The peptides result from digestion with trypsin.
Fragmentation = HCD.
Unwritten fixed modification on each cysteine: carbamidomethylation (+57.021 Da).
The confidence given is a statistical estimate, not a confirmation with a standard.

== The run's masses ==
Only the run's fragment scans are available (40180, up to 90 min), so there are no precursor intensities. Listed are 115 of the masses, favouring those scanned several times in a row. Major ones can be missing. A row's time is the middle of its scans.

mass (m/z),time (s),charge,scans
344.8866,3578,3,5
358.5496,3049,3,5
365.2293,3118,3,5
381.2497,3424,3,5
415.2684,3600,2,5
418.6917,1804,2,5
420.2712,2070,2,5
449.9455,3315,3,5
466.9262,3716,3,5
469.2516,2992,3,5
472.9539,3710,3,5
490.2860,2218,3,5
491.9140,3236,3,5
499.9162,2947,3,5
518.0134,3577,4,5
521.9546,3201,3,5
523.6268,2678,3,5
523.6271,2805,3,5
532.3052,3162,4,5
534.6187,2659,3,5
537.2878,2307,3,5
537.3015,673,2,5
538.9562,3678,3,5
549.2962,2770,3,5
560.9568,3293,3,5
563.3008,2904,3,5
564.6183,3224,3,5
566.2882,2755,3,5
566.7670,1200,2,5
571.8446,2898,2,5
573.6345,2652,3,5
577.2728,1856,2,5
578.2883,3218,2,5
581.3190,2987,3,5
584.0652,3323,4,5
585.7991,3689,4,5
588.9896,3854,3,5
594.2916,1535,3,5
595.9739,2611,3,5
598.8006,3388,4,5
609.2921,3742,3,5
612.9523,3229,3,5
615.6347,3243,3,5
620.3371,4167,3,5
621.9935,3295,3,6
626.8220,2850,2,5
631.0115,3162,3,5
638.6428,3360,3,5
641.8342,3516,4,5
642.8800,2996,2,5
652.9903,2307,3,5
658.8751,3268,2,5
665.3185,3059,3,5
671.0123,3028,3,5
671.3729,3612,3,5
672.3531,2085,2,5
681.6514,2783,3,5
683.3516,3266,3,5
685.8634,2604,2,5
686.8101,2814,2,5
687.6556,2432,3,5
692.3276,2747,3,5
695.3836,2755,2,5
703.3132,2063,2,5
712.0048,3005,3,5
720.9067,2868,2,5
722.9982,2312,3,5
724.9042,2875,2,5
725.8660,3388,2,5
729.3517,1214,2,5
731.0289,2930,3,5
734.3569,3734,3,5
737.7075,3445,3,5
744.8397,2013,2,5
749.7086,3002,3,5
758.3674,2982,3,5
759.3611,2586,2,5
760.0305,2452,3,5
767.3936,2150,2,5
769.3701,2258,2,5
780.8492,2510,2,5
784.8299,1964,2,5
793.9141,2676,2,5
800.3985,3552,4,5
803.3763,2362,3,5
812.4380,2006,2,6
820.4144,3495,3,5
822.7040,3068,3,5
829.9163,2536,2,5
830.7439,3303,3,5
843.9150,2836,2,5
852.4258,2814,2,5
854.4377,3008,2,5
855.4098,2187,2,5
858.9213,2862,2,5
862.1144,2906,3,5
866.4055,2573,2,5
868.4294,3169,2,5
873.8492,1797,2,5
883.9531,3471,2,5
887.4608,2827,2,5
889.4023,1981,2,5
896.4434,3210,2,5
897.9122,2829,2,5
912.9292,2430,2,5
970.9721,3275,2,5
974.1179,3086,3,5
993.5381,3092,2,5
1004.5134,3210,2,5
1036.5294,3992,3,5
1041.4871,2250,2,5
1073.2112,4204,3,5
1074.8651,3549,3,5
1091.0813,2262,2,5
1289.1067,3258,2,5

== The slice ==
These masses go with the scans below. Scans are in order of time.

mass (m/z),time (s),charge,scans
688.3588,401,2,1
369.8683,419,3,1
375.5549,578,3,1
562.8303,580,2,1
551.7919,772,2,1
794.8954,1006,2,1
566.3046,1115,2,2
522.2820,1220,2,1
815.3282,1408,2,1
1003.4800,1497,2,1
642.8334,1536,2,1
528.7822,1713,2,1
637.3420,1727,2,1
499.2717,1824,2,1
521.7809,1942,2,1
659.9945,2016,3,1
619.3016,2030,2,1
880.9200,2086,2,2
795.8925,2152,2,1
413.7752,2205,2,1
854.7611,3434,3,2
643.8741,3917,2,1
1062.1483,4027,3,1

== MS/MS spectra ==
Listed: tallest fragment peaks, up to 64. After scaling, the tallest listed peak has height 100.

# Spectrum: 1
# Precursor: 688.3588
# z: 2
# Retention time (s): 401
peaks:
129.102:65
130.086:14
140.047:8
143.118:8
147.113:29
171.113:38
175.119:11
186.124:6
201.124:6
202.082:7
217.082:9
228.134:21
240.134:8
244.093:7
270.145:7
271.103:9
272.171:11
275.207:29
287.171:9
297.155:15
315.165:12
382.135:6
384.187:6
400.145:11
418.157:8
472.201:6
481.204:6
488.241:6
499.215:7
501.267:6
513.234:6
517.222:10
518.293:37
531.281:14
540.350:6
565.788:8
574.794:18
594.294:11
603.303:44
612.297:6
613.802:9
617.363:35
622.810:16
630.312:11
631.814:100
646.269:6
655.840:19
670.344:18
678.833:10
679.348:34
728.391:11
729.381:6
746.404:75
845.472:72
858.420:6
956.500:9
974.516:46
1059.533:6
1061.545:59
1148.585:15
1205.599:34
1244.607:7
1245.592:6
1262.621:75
Suggested sequence: IGGSSEVEVNEKK
Assignment confidence: 99%
Assigned peaks: 147.113 y1 | 275.207 y2 | 518.293 y4 | 617.363 y5 | 746.404 y6 | 845.472 y7 | 974.516 y8 | 1061.545 y9 | 531.281 y9++ | 1148.585 y10 | 574.794 y10++ | 1205.599 y11 | 603.303 y11++ | 1262.621 y12 | 631.814 y12++ | 171.113 b2 | 228.134 b3 | 315.165 b4 | 630.312 b7 | 858.420 b9 | 129.102 y1-H2O | 130.086 y1-NH3 | 501.267 y4-NH3 | 728.391 y6-H2O | 729.381 y6-NH3 | 956.500 y8-H2O | 565.788 y10-H2O++ | 594.294 y11-H2O++ | 1244.607 y12-H2O | 1245.592 y12-NH3 | 622.810 y12-H2O++ | 297.155 b4-H2O | 384.187 b5-H2O | 513.234 b6-H2O | 612.297 b7-H2O | 143.118 a2 | 287.171 a4 | 679.348 p-H2O++ | 202.082 int. GGS | 217.082 int. SE | 244.093 int. NE | 472.201 int. EVNE

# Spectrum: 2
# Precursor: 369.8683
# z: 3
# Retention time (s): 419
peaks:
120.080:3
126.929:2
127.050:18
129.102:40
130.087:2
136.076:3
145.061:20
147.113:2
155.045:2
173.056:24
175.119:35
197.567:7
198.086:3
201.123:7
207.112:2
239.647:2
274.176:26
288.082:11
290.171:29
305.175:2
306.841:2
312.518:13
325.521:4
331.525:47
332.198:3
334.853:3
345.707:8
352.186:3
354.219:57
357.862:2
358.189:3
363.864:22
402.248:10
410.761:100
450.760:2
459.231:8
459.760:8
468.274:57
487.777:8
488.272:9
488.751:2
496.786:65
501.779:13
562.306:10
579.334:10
Suggested sequence: DGDLKTFRR
Assignment confidence: 99%
Assigned peaks: 175.119 y1 | 239.647 y3++ | 579.334 y4 | 290.171 y4++ | 354.219 y5++ | 410.761 y6++ | 274.176 y6+++ | 468.274 y7++ | 312.518 y7+++ | 496.786 y8++ | 331.525 y8+++ | 173.056 b2 | 288.082 b3 | 562.306 y4-NH3 | 345.707 y5-NH3++ | 402.248 y6-NH3++ | 459.760 y7-NH3++ | 487.777 y8-H2O++ | 488.272 y8-NH3++ | 155.045 b2-H2O | 145.061 a2 | 363.864 p-H2O+++ | 120.080 imm. F

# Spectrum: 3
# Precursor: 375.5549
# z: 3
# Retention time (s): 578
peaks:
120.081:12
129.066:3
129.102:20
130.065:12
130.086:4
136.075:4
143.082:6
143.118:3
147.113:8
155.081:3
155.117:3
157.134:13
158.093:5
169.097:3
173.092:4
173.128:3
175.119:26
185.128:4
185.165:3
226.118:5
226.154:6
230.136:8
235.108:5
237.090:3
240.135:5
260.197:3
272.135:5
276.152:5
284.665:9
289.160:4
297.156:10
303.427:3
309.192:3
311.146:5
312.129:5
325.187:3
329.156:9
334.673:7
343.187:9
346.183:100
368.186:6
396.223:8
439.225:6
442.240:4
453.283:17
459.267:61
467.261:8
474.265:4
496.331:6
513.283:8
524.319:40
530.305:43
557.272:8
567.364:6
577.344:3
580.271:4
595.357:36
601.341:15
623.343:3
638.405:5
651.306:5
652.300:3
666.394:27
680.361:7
Suggested sequence: KVGPAAAAIGNR
Assignment confidence: 99%
Assigned peaks: 175.119 y1 | 289.160 y2 | 346.183 y3 | 459.267 y4 | 230.136 y4++ | 530.305 y5 | 601.341 y6 | 453.283 b5 | 524.319 b6 | 595.357 b7 | 666.394 b8 | 158.093 y1-NH3 | 272.135 y2-NH3 | 329.156 y3-NH3 | 442.240 y4-NH3 | 513.283 y5-NH3 | 577.344 b7-H2O | 325.187 b8-NH3++ | 467.261 b11-NH3++ | 567.364 a7 | 143.082 int. AA | 155.081 int. GP | 157.134 int. AI-CO | 169.097 int. PA | 185.128 int. AI | 226.118 int. GPA | 240.135 int. PAA | 297.156 int. GPAA

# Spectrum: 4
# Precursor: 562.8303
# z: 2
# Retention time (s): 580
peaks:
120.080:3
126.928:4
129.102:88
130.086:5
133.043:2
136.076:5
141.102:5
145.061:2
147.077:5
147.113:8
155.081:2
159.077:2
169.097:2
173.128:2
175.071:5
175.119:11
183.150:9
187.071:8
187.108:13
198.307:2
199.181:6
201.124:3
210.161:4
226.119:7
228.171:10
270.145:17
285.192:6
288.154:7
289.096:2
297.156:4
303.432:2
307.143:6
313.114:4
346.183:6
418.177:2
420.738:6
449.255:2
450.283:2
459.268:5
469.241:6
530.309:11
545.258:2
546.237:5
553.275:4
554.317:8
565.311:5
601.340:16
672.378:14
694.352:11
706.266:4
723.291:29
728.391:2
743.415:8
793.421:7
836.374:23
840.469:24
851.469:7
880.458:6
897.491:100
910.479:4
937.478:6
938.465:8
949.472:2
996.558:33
The same neutral mass as scan 3, at another charge and at about the same time. Recurring here: scan 3's y1, y3, y4, y5 and y6.
Suggested sequence: KVGPAAAAIGNR
Assignment confidence: 99%
Assigned peaks: 175.119 y1 | 346.183 y3 | 459.268 y4 | 530.309 y5 | 601.340 y6 | 672.378 y7 | 743.415 y8 | 840.469 y9 | 420.738 y9++ | 897.491 y10 | 996.558 y11 | 228.171 b2 | 285.192 b3 | 880.458 y10-NH3 | 210.161 b2-H2O | 554.317 p-NH3++ | 141.102 int. PA-CO | 155.081 int. GP | 169.097 int. PA | 226.119 int. GPA | 297.156 int. GPAA

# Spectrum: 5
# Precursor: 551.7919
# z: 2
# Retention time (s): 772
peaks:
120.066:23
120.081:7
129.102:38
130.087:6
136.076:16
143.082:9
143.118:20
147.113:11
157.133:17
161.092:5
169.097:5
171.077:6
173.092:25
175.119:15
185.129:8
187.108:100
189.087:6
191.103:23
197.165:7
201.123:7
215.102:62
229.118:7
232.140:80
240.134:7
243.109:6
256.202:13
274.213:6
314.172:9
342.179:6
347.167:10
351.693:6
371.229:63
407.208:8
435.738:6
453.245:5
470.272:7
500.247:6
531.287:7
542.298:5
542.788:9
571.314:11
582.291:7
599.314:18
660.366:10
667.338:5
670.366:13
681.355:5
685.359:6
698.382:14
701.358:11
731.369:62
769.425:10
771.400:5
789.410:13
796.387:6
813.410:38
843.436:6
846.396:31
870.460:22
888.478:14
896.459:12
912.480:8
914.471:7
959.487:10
Suggested sequence: DVVEKNQVAT
Assignment confidence: 99%
Assigned peaks: 120.066 y1 | 191.103 y2 | 660.366 y6 | 789.410 y7 | 888.478 y8 | 215.102 b2 | 314.172 b3 | 571.314 b5 | 685.359 b6 | 813.410 b7 | 407.208 b7++ | 912.480 b8 | 173.092 y2-H2O | 771.400 y7-H2O | 870.460 y8-H2O | 435.738 y8-H2O++ | 667.338 b6-H2O | 796.387 b7-NH3 | 187.108 a2 | 542.788 p-H2O++ | 342.179 int. NQV | 470.272 int. KNQV | 500.247 int. EKNQ

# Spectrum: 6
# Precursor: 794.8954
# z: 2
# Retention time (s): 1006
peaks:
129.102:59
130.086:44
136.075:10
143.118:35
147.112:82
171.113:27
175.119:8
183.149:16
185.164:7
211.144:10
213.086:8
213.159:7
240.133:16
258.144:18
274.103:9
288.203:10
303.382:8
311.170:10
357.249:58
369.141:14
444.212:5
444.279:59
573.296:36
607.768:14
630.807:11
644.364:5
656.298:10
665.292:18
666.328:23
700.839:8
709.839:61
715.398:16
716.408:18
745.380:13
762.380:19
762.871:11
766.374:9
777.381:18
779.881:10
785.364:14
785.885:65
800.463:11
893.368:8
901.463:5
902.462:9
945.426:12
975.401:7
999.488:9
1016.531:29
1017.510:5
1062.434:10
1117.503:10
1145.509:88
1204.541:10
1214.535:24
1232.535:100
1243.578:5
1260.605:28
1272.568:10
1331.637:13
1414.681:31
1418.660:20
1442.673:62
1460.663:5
Suggested sequence: GLSADESERAQ[+0.9840]SPIK
Assignment confidence: 98%
Assigned peaks: 147.112 y1 | 357.249 y3 | 444.279 y4 | 644.364 y6 | 800.463 y7 | 1016.531 y9 | 573.296 y10++ | 1260.605 y11 | 630.807 y11++ | 1331.637 y12 | 666.328 y12++ | 1418.660 y13 | 709.839 y13++ | 766.374 y14++ | 171.113 b2 | 258.144 b3 | 444.212 b5 | 945.426 b9 | 1145.509 b11 | 1232.535 b12 | 665.292 b13++ | 1442.673 b14 | 129.102 y1-H2O | 130.086 y1-NH3 | 1243.578 y11-NH3 | 700.839 y13-H2O++ | 240.133 b3-H2O | 311.170 b4-H2O | 1214.535 b12-H2O | 607.768 b12-H2O++ | 656.298 b13-H2O++ | 143.118 a2 | 1117.503 a11 | 1204.541 a12 | 1414.681 a14 | 785.885 p-H2O++ | 183.149 int. PI-CO | 211.144 int. PI | 274.103 int. SAD

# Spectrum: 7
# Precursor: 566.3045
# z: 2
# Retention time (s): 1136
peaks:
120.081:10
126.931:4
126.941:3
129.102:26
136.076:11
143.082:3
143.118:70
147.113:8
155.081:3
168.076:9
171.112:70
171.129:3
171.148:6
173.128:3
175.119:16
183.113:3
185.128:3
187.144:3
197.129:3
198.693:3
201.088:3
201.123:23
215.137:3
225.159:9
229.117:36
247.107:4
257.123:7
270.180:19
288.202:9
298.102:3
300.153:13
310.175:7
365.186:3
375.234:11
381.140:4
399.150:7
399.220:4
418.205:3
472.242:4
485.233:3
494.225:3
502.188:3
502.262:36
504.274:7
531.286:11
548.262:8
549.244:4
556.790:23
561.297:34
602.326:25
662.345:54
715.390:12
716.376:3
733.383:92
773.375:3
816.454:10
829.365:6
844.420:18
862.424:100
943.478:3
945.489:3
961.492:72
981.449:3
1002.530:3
Suggested sequence: AVVEATGESLR
Assignment confidence: 99%
Assigned peaks: 175.119 y1 | 288.202 y2 | 375.234 y3 | 504.274 y4 | 561.297 y5 | 662.345 y6 | 733.383 y7 | 862.424 y8 | 961.492 y9 | 171.112 b2 | 270.180 b3 | 399.220 b4 | 943.478 y9-H2O | 472.242 y9-H2O++ | 143.118 a2 | 173.128 int. SL-CO | 183.113 int. SL-H2O | 201.088 int. EA | 201.123 int. SL | 229.117 int. VE | 300.153 int. VEA

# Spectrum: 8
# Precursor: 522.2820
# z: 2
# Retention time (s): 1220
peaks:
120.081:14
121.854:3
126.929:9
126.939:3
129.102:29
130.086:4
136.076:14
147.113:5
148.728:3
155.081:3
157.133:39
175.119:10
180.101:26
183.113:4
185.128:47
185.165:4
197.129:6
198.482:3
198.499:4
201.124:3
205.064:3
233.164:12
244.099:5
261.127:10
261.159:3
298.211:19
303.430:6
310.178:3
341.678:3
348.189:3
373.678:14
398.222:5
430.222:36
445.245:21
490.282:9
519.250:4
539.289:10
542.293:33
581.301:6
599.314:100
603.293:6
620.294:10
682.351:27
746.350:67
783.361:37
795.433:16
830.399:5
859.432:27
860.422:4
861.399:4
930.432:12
Suggested sequence: ALIM[+15.9949]GPPGSGK
Assignment confidence: 99%
Assigned peaks: 147.113 y1 | 348.189 y4 | 542.293 y6 | 746.350 y8 | 373.678 y8++ | 859.432 y9 | 430.222 y9++ | 185.128 b2 | 298.211 b3 | 445.245 b4 | 129.102 y1-H2O | 130.086 y1-NH3 | 682.351 y8-CH4SO | 341.678 y8-CH4SO++ | 795.433 y9-CH4SO | 398.222 y9-CH4SO++ | 157.133 a2 | 490.282 p-CH4SO++ | 155.081 int. GP | 205.064 int. M[+15.9949]G | 261.127 int. IM[+15.9949]

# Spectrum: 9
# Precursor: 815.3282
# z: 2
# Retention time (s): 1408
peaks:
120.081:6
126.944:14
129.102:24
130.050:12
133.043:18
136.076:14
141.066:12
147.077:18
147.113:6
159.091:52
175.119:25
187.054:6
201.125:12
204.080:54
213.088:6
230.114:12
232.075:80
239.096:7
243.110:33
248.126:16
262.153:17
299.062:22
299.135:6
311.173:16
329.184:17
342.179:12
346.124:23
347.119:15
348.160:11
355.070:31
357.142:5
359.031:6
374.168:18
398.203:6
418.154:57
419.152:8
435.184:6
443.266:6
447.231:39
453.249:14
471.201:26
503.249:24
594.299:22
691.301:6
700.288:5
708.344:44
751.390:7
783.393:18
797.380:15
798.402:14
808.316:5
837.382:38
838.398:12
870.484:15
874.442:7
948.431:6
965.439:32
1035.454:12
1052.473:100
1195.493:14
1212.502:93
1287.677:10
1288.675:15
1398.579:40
Suggested sequence: CAWCSQENFGQSR
Assignment confidence: 99%
Assigned peaks: 175.119 y1 | 262.153 y2 | 447.231 y4 | 594.299 y5 | 708.344 y6 | 837.382 y7 | 965.439 y8 | 1052.473 y9 | 1212.502 y10 | 1398.579 y11 | 232.075 b2 | 418.154 b3 | 1035.454 y9-NH3 | 133.043 a1 | 204.080 a2 | 347.119 int. WC | 120.081 imm. F | 159.091 imm. W

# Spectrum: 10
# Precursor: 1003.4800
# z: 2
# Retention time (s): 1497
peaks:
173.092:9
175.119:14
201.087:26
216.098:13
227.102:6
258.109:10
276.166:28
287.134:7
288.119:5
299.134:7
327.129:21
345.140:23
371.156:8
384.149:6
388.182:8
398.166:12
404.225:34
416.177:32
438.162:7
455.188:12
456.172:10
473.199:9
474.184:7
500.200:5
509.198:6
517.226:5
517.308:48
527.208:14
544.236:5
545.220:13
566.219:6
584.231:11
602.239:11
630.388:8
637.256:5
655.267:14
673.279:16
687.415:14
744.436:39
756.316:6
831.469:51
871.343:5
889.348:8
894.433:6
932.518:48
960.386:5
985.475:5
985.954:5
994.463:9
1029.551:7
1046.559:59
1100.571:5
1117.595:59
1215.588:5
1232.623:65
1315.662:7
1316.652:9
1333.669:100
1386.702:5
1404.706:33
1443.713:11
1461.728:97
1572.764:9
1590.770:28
Suggested sequence: AESGAEGATDANTSGGILQTR
Assignment confidence: 75%
Assigned peaks: 175.119 y1 | 276.166 y2 | 404.225 y3 | 517.308 y4 | 630.388 y5 | 687.415 y6 | 744.436 y7 | 831.469 y8 | 932.518 y9 | 1046.559 y10 | 1117.595 y11 | 1232.623 y12 | 1333.669 y13 | 1404.706 y14 | 1461.728 y15 | 1590.770 y16 | 201.087 b2 | 288.119 b3 | 345.140 b4 | 416.177 b5 | 545.220 b6 | 602.239 b7 | 673.279 b8 | 889.348 b10 | 960.386 b11 | 1100.571 y11-NH3 | 1215.588 y12-NH3 | 1315.662 y13-H2O | 1316.652 y13-NH3 | 1386.702 y14-H2O | 1443.713 y15-H2O | 1572.764 y16-H2O | 894.433 y19-H2O++ | 327.129 b4-H2O | 398.166 b5-H2O | 527.208 b6-H2O | 584.231 b7-H2O | 655.267 b8-H2O | 756.316 b9-H2O | 871.343 b10-H2O | 173.092 a2 | 388.182 a5 | 517.226 a6 | 994.463 p-H2O++ | 216.098 int. NT | 258.109 int. GAE | 287.134 int. ANT

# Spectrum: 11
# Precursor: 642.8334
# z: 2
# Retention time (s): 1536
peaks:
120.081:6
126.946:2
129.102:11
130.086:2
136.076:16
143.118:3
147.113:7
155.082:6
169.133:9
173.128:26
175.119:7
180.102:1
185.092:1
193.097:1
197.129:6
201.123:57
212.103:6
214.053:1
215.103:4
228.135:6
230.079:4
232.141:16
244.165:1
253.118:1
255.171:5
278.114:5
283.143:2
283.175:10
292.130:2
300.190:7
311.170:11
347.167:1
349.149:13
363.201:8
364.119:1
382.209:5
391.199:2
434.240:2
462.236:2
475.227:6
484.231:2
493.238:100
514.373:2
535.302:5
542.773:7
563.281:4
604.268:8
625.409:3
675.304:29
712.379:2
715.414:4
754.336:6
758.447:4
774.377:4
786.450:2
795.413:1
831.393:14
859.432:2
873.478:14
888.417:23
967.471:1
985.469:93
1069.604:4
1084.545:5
Suggested sequence: SLVPGGVAEQDGR
Assignment confidence: 99%
Assigned peaks: 175.119 y1 | 232.141 y2 | 347.167 y3 | 475.227 y4 | 604.268 y5 | 675.304 y6 | 774.377 y7 | 831.393 y8 | 888.417 y9 | 985.469 y10 | 493.238 y10++ | 1084.545 y11 | 542.773 y11++ | 201.123 b2 | 300.190 b3 | 484.231 y10-H2O++ | 173.128 a2 | 155.082 int. PG | 169.133 int. VP-CO | 197.129 int. VP | 212.103 int. PGG | 228.135 int. GVA | 311.170 int. VPGG | 382.209 int. PGGVA

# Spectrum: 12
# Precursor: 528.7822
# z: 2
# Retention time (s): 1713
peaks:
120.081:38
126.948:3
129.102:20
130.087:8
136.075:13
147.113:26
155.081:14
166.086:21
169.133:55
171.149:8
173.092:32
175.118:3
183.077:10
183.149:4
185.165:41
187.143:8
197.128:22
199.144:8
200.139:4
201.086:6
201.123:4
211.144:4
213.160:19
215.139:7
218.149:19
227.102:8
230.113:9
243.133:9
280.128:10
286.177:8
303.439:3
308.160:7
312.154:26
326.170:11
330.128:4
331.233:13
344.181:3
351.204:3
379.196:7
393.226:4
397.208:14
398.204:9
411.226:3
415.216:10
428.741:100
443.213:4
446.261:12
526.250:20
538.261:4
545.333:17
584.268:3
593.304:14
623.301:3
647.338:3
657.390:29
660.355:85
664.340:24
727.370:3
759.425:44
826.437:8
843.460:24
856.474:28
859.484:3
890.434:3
Suggested sequence: EAPVDVDIAK
Assignment confidence: 99%
Assigned peaks: 147.113 y1 | 218.149 y2 | 331.233 y3 | 446.261 y4 | 545.333 y5 | 660.355 y6 | 759.425 y7 | 856.474 y8 | 428.741 y8++ | 201.086 b2 | 397.208 b4 | 129.102 y1-H2O | 130.087 y1-NH3 | 200.139 y2-H2O | 201.123 y2-NH3 | 183.077 b2-H2O | 280.128 b3-H2O | 379.196 b4-H2O | 173.092 a2 | 169.133 int. PV-CO | 197.128 int. PV | 312.154 int. PVD | 330.128 int. DVD | 411.226 int. PVDV | 443.213 int. DVDI | 526.250 int. PVDVD

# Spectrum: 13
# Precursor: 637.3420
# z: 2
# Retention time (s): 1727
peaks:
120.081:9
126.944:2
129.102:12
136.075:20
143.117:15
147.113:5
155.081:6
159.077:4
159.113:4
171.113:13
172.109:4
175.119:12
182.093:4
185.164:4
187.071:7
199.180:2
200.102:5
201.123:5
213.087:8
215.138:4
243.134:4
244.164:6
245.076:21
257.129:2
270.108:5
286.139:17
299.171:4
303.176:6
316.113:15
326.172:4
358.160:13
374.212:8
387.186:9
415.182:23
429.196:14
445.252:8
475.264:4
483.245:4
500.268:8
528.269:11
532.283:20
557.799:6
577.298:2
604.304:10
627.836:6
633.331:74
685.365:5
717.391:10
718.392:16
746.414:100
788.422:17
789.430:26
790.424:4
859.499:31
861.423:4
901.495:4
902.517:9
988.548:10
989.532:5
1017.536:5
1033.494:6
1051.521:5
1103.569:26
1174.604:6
Suggested sequence: VADEIITSAAGAR
Assignment confidence: 99%
Assigned peaks: 175.119 y1 | 303.176 y3 | 374.212 y4 | 445.252 y5 | 532.283 y6 | 633.331 y7 | 746.414 y8 | 859.499 y9 | 988.548 y10 | 1103.569 y11 | 1174.604 y12 | 171.113 b2 | 286.139 b3 | 415.182 b4 | 528.269 b5 | 143.117 a2 | 387.186 a4 | 500.268 a5 | 159.077 int. SA | 187.071 int. AD | 200.102 int. AAG | 215.138 int. IT | 243.134 int. EI | 245.076 int. DE | 316.113 int. ADE | 358.160 int. DEI | 429.196 int. ADEI

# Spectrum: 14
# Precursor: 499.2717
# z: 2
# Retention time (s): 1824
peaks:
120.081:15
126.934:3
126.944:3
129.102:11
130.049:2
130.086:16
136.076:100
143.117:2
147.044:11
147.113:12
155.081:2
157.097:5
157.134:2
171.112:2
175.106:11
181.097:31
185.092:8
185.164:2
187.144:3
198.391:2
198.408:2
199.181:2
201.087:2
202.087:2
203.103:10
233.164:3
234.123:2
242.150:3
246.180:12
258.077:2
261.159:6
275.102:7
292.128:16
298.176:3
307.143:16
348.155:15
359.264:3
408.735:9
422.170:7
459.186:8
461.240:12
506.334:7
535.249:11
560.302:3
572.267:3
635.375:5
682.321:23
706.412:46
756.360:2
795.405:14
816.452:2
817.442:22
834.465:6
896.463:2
Suggested sequence: YQAEFLVK
Assignment confidence: 99%
Assigned peaks: 147.113 y1 | 246.180 y2 | 359.264 y3 | 506.334 y4 | 635.375 y5 | 706.412 y6 | 834.465 y7 | 292.128 b2 | 129.102 y1-H2O | 130.086 y1-NH3 | 816.452 y7-H2O | 817.442 y7-NH3 | 408.735 y7-H2O++ | 275.102 b2-NH3 | 201.087 int. AE | 233.164 int. FL-CO | 261.159 int. FL | 348.155 int. AEF | 461.240 int. AEFL | 120.081 imm. F | 136.076 imm. Y
Probably mixed in: TTIFLDCK, charge 2, m/z 499.25; its peaks: 203.103 b2 | 307.143 y2 | 422.170 y3 | 535.249 y4 | 682.321 y5 | 795.405 y6

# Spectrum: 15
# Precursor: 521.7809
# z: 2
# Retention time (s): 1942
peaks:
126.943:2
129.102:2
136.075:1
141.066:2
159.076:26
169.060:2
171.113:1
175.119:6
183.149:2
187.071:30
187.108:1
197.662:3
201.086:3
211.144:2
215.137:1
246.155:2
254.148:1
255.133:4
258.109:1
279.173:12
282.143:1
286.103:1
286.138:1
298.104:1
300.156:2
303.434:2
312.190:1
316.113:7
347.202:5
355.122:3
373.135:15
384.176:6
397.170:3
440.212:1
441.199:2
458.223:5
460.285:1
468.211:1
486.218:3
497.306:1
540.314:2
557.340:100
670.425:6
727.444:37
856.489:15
Suggested sequence: DAEGLPLTAR
Assignment confidence: 99%
Assigned peaks: 175.119 y1 | 246.155 y2 | 347.202 y3 | 460.285 y4 | 557.340 y5 | 279.173 y5++ | 670.425 y6 | 727.444 y7 | 856.489 y8 | 187.071 b2 | 316.113 b3 | 373.135 b4 | 486.218 b5 | 540.314 y5-NH3 | 169.060 b2-H2O | 298.104 b3-H2O | 355.122 b4-H2O | 468.211 b5-H2O | 159.076 a2 | 458.223 a5 | 171.113 int. GL | 183.149 int. LP-CO | 201.086 int. AE | 211.144 int. LP | 215.137 int. LT | 258.109 int. AEG | 282.143 int. EGL-H2O | 300.156 int. EGL | 312.190 int. PLT

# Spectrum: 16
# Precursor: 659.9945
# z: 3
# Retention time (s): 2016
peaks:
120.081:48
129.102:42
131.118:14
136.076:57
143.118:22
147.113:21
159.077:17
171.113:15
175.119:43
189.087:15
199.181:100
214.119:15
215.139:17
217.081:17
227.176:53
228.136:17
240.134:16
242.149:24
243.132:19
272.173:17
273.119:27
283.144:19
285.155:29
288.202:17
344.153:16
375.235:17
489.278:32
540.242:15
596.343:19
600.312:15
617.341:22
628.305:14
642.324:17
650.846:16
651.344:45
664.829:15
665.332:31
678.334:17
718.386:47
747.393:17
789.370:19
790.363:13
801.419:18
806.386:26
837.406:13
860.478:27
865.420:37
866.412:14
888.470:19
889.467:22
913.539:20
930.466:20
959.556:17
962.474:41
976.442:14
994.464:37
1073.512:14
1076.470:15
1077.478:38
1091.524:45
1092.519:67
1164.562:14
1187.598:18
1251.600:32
Suggested sequence: ASNAGGVAVSGLEM[+15.9949]TQNSLR
Assignment confidence: 99%
Assigned peaks: 175.119 y1 | 288.202 y2 | 375.235 y3 | 489.278 y4 | 617.341 y5 | 718.386 y6 | 865.420 y7 | 994.464 y8 | 1164.562 y10 | 1251.600 y11 | 159.077 b2 | 273.119 b3 | 344.153 b4 | 628.305 b8 | 600.312 y5-NH3 | 801.419 y7-CH4SO | 930.466 y8-CH4SO | 1187.598 y11-CH4SO | 540.242 b7-NH3 | 214.119 int. GGV | 228.136 int. GVA | 285.155 int. AGGV
Probably mixed in: LLEGVQEDLSSK, charge 2, m/z 659.35; its peaks: 147.113 y1 | 227.176 b2 | 678.334 y6 | 806.386 y7 | 962.474 y9 | 1091.524 y10

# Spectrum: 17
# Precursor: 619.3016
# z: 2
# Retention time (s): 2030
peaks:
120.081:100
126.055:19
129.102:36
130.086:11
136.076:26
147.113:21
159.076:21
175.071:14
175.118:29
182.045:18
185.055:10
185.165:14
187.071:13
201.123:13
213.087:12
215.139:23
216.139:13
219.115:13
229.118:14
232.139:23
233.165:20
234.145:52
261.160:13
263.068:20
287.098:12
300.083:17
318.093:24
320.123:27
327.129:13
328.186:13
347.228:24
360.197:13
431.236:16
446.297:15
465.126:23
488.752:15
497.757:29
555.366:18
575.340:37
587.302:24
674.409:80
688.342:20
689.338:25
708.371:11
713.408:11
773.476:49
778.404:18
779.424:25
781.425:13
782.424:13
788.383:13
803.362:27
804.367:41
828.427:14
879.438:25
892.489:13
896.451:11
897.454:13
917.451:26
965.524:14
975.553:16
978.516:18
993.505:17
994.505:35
Suggested sequence: DSDM[+15.9949]VVEVISK
Assignment confidence: 99%
Assigned peaks: 147.113 y1 | 234.145 y2 | 347.228 y3 | 446.297 y4 | 575.340 y5 | 674.409 y6 | 773.476 y7 | 318.093 b3 | 465.126 b4 | 129.102 y1-H2O | 130.086 y1-NH3 | 185.055 b2-H2O | 300.083 b3-H2O | 175.071 a2 | 587.302 p-CH4SO++ | 328.186 int. VVE

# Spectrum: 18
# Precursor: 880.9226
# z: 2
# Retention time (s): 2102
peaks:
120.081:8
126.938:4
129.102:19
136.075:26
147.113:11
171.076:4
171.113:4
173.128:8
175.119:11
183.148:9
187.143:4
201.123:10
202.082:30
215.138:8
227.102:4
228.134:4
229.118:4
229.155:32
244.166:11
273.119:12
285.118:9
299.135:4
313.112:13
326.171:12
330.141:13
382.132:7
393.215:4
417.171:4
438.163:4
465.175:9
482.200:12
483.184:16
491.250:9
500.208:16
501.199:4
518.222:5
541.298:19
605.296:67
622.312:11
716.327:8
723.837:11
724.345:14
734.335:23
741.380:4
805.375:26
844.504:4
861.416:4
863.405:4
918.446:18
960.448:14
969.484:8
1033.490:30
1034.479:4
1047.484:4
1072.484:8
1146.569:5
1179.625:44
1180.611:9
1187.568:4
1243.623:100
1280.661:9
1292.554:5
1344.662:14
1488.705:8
Suggested sequence: SNAGSTPIDLAEPDM[+15.9949]VK
Assignment confidence: 99%
Assigned peaks: 147.113 y1 | 393.215 y3 | 605.296 y5 | 734.335 y6 | 805.375 y7 | 1033.490 y9 | 1146.569 y10 | 1243.623 y11 | 622.312 y11++ | 1344.662 y12 | 202.082 b2 | 273.119 b3 | 330.141 b4 | 417.171 b5 | 518.222 b6 | 129.102 y1-H2O | 229.155 y2-NH3 | 541.298 y5-CH4SO | 716.327 y6-H2O | 741.380 y7-CH4SO | 969.484 y9-CH4SO | 1179.625 y11-CH4SO | 313.112 b4-NH3 | 500.208 b6-H2O | 501.199 b6-NH3 | 201.123 int. ID-CO | 227.102 int. EP | 229.118 int. ID | 326.171 int. PID

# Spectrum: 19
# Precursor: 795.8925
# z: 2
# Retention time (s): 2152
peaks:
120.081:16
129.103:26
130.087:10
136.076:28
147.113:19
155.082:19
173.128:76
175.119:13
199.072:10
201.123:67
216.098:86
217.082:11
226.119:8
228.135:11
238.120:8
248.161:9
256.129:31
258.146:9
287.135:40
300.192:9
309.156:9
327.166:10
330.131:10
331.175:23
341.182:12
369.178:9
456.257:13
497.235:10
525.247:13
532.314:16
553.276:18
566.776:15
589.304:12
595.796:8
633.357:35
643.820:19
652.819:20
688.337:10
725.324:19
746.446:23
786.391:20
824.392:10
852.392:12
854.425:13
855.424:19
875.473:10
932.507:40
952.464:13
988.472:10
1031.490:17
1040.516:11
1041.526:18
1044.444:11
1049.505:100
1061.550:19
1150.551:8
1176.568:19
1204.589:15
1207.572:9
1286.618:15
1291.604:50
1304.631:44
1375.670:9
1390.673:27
Suggested sequence: SIVDDEGEITGGGITK
Assignment confidence: 90%
Assigned peaks: 147.113 y1 | 248.161 y2 | 532.314 y6 | 633.357 y7 | 746.446 y8 | 932.507 y10 | 1061.550 y11 | 1176.568 y12 | 1291.604 y13 | 1390.673 y14 | 201.123 b2 | 300.192 b3 | 129.103 y1-H2O | 130.087 y1-NH3 | 173.128 a2 | 216.098 int. TGG | 228.135 int. GGI | 330.131 int. VDD

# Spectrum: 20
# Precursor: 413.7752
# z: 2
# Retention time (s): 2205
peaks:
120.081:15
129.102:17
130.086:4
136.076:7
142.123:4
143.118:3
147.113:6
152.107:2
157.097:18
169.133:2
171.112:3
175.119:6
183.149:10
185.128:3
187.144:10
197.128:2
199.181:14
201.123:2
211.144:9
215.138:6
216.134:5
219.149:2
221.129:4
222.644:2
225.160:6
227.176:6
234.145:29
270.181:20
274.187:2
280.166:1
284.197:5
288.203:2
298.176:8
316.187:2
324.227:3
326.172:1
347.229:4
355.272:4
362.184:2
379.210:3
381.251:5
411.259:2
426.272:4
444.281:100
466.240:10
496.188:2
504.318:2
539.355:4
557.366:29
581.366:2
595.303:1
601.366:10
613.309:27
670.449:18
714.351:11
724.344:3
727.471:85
Suggested sequence: VGLLPISK
Assignment confidence: 99%
Assigned peaks: 147.113 y1 | 234.145 y2 | 347.229 y3 | 444.281 y4 | 222.644 y4++ | 557.366 y5 | 670.449 y6 | 727.471 y7 | 157.097 b2 | 270.181 b3 | 130.086 y1-NH3 | 216.134 y2-H2O | 426.272 y4-H2O | 539.355 y5-H2O | 129.102 a2 | 143.118 int. GL-CO | 171.112 int. GL | 183.149 int. LP-CO | 199.181 int. LL-CO | 201.123 int. IS | 211.144 int. LP | 227.176 int. LL | 280.166 int. PIS-H2O | 284.197 int. GLL | 298.176 int. PIS | 324.227 int. LLP | 381.251 int. GLLP | 411.259 int. LPIS

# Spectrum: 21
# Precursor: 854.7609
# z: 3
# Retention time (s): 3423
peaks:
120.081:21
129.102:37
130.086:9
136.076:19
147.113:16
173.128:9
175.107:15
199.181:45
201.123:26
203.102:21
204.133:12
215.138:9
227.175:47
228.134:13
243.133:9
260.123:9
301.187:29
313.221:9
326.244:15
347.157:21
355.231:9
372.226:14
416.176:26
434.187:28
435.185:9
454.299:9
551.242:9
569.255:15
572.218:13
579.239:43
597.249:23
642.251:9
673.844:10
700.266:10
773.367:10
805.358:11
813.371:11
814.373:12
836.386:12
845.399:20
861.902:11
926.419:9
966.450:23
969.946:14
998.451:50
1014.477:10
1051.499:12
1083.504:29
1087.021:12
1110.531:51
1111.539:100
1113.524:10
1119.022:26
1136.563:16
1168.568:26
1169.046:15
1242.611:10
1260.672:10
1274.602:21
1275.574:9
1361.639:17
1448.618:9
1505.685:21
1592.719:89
Suggested sequence: no reliable match

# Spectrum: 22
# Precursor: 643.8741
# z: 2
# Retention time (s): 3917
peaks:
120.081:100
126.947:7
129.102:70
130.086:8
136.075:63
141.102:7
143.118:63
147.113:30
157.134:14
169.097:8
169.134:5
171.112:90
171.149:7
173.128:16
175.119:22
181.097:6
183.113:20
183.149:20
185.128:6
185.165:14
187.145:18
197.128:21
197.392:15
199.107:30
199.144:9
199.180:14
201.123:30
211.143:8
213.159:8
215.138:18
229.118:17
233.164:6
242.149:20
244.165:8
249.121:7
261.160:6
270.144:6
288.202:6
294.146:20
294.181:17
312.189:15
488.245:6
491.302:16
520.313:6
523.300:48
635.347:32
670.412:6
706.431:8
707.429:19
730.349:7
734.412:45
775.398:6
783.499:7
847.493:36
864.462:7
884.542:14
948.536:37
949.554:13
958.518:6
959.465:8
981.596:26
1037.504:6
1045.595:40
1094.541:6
Suggested sequence: GIAPTLVDLIM[+15.9949]K
Assignment confidence: 99%
Assigned peaks: 147.113 y1 | 294.146 y2 | 520.313 y4 | 635.347 y5 | 734.412 y6 | 847.493 y7 | 948.536 y8 | 1045.595 y9 | 523.300 y9++ | 171.112 b2 | 242.149 b3 | 129.102 y1-H2O | 130.086 y1-NH3 | 670.412 y6-CH4SO | 783.499 y7-CH4SO | 884.542 y8-CH4SO | 981.596 y9-CH4SO | 491.302 y9-CH4SO++ | 143.118 a2 | 270.144 int. APT | 294.181 int. PTL-H2O | 312.189 int. PTL

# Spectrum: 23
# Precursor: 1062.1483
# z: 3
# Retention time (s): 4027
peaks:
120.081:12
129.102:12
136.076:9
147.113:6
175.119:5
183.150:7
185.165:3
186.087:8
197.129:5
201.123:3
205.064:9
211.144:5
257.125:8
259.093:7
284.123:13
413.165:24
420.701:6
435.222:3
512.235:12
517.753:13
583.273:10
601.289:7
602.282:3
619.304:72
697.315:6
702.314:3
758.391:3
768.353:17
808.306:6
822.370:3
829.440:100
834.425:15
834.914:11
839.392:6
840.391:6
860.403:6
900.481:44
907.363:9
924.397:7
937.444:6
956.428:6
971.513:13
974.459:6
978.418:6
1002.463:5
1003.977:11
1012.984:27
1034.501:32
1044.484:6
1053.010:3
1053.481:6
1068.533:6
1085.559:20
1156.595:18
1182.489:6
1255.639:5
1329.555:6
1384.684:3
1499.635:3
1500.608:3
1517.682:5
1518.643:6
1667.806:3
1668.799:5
Suggested sequence: GM[+15.9949]FPDNFVEEFSTPGEEVANAAPLPSSNSK
Assignment confidence: 90%
Assigned peaks: 147.113 y1 | 435.222 y4 | 619.304 y6 | 829.440 y8 | 900.481 y9 | 971.513 y10 | 1085.559 y11 | 1156.595 y12 | 1384.684 y14 | 1667.806 y17 | 834.425 y17++ | 205.064 b2 | 924.397 b8 | 1182.489 b10 | 1329.555 b11 | 129.102 y1-H2O | 601.289 y6-H2O | 602.282 y6-NH3 | 1068.533 y11-NH3 | 808.306 b7-NH3 | 907.363 b8-NH3 | 1499.635 b13-H2O | 1500.608 b13-NH3 | 183.150 int. PL-CO | 186.087 int. AN | 211.144 int. PL | 257.125 int. ANA | 259.093 int. EE | 284.123 int. PGE | 413.165 int. PGEE | 512.235 int. PGEEV | 583.273 int. PGEEVA | 702.314 int. PDNFVE | 120.081 imm. F | 1668.799 y17 isotope

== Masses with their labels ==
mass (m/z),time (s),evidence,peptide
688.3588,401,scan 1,IGGSSEVEVNEKK
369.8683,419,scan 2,DGDLKTFRR
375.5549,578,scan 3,KVGPAAAAIGNR
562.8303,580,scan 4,KVGPAAAAIGNR
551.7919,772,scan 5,DVVEKNQVAT
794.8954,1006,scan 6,GLSADESERAQ[+0.9840]SPIK
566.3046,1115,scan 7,AVVEATGESLR
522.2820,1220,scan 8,ALIM[+15.9949]GPPGSGK
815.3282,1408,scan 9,CAWCSQENFGQSR
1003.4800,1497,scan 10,AESGAEGATDANTSGGILQTR (uncertain)
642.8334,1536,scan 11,SLVPGGVAEQDGR
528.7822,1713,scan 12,EAPVDVDIAK
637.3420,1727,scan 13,VADEIITSAAGAR
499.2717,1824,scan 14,YQAEFLVK
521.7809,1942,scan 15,DAEGLPLTAR
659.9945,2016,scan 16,ASNAGGVAVSGLEM[+15.9949]TQNSLR
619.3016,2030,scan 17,DSDM[+15.9949]VVEVISK
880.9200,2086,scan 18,SNAGSTPIDLAEPDM[+15.9949]VK
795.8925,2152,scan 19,SIVDDEGEITGGGITK
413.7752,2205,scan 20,VGLLPISK
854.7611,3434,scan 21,unlabelled
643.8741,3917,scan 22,GIAPTLVDLIM[+15.9949]K
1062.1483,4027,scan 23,GM[+15.9949]FPDNFVEEFSTPGEEVANAAPLPSSNSK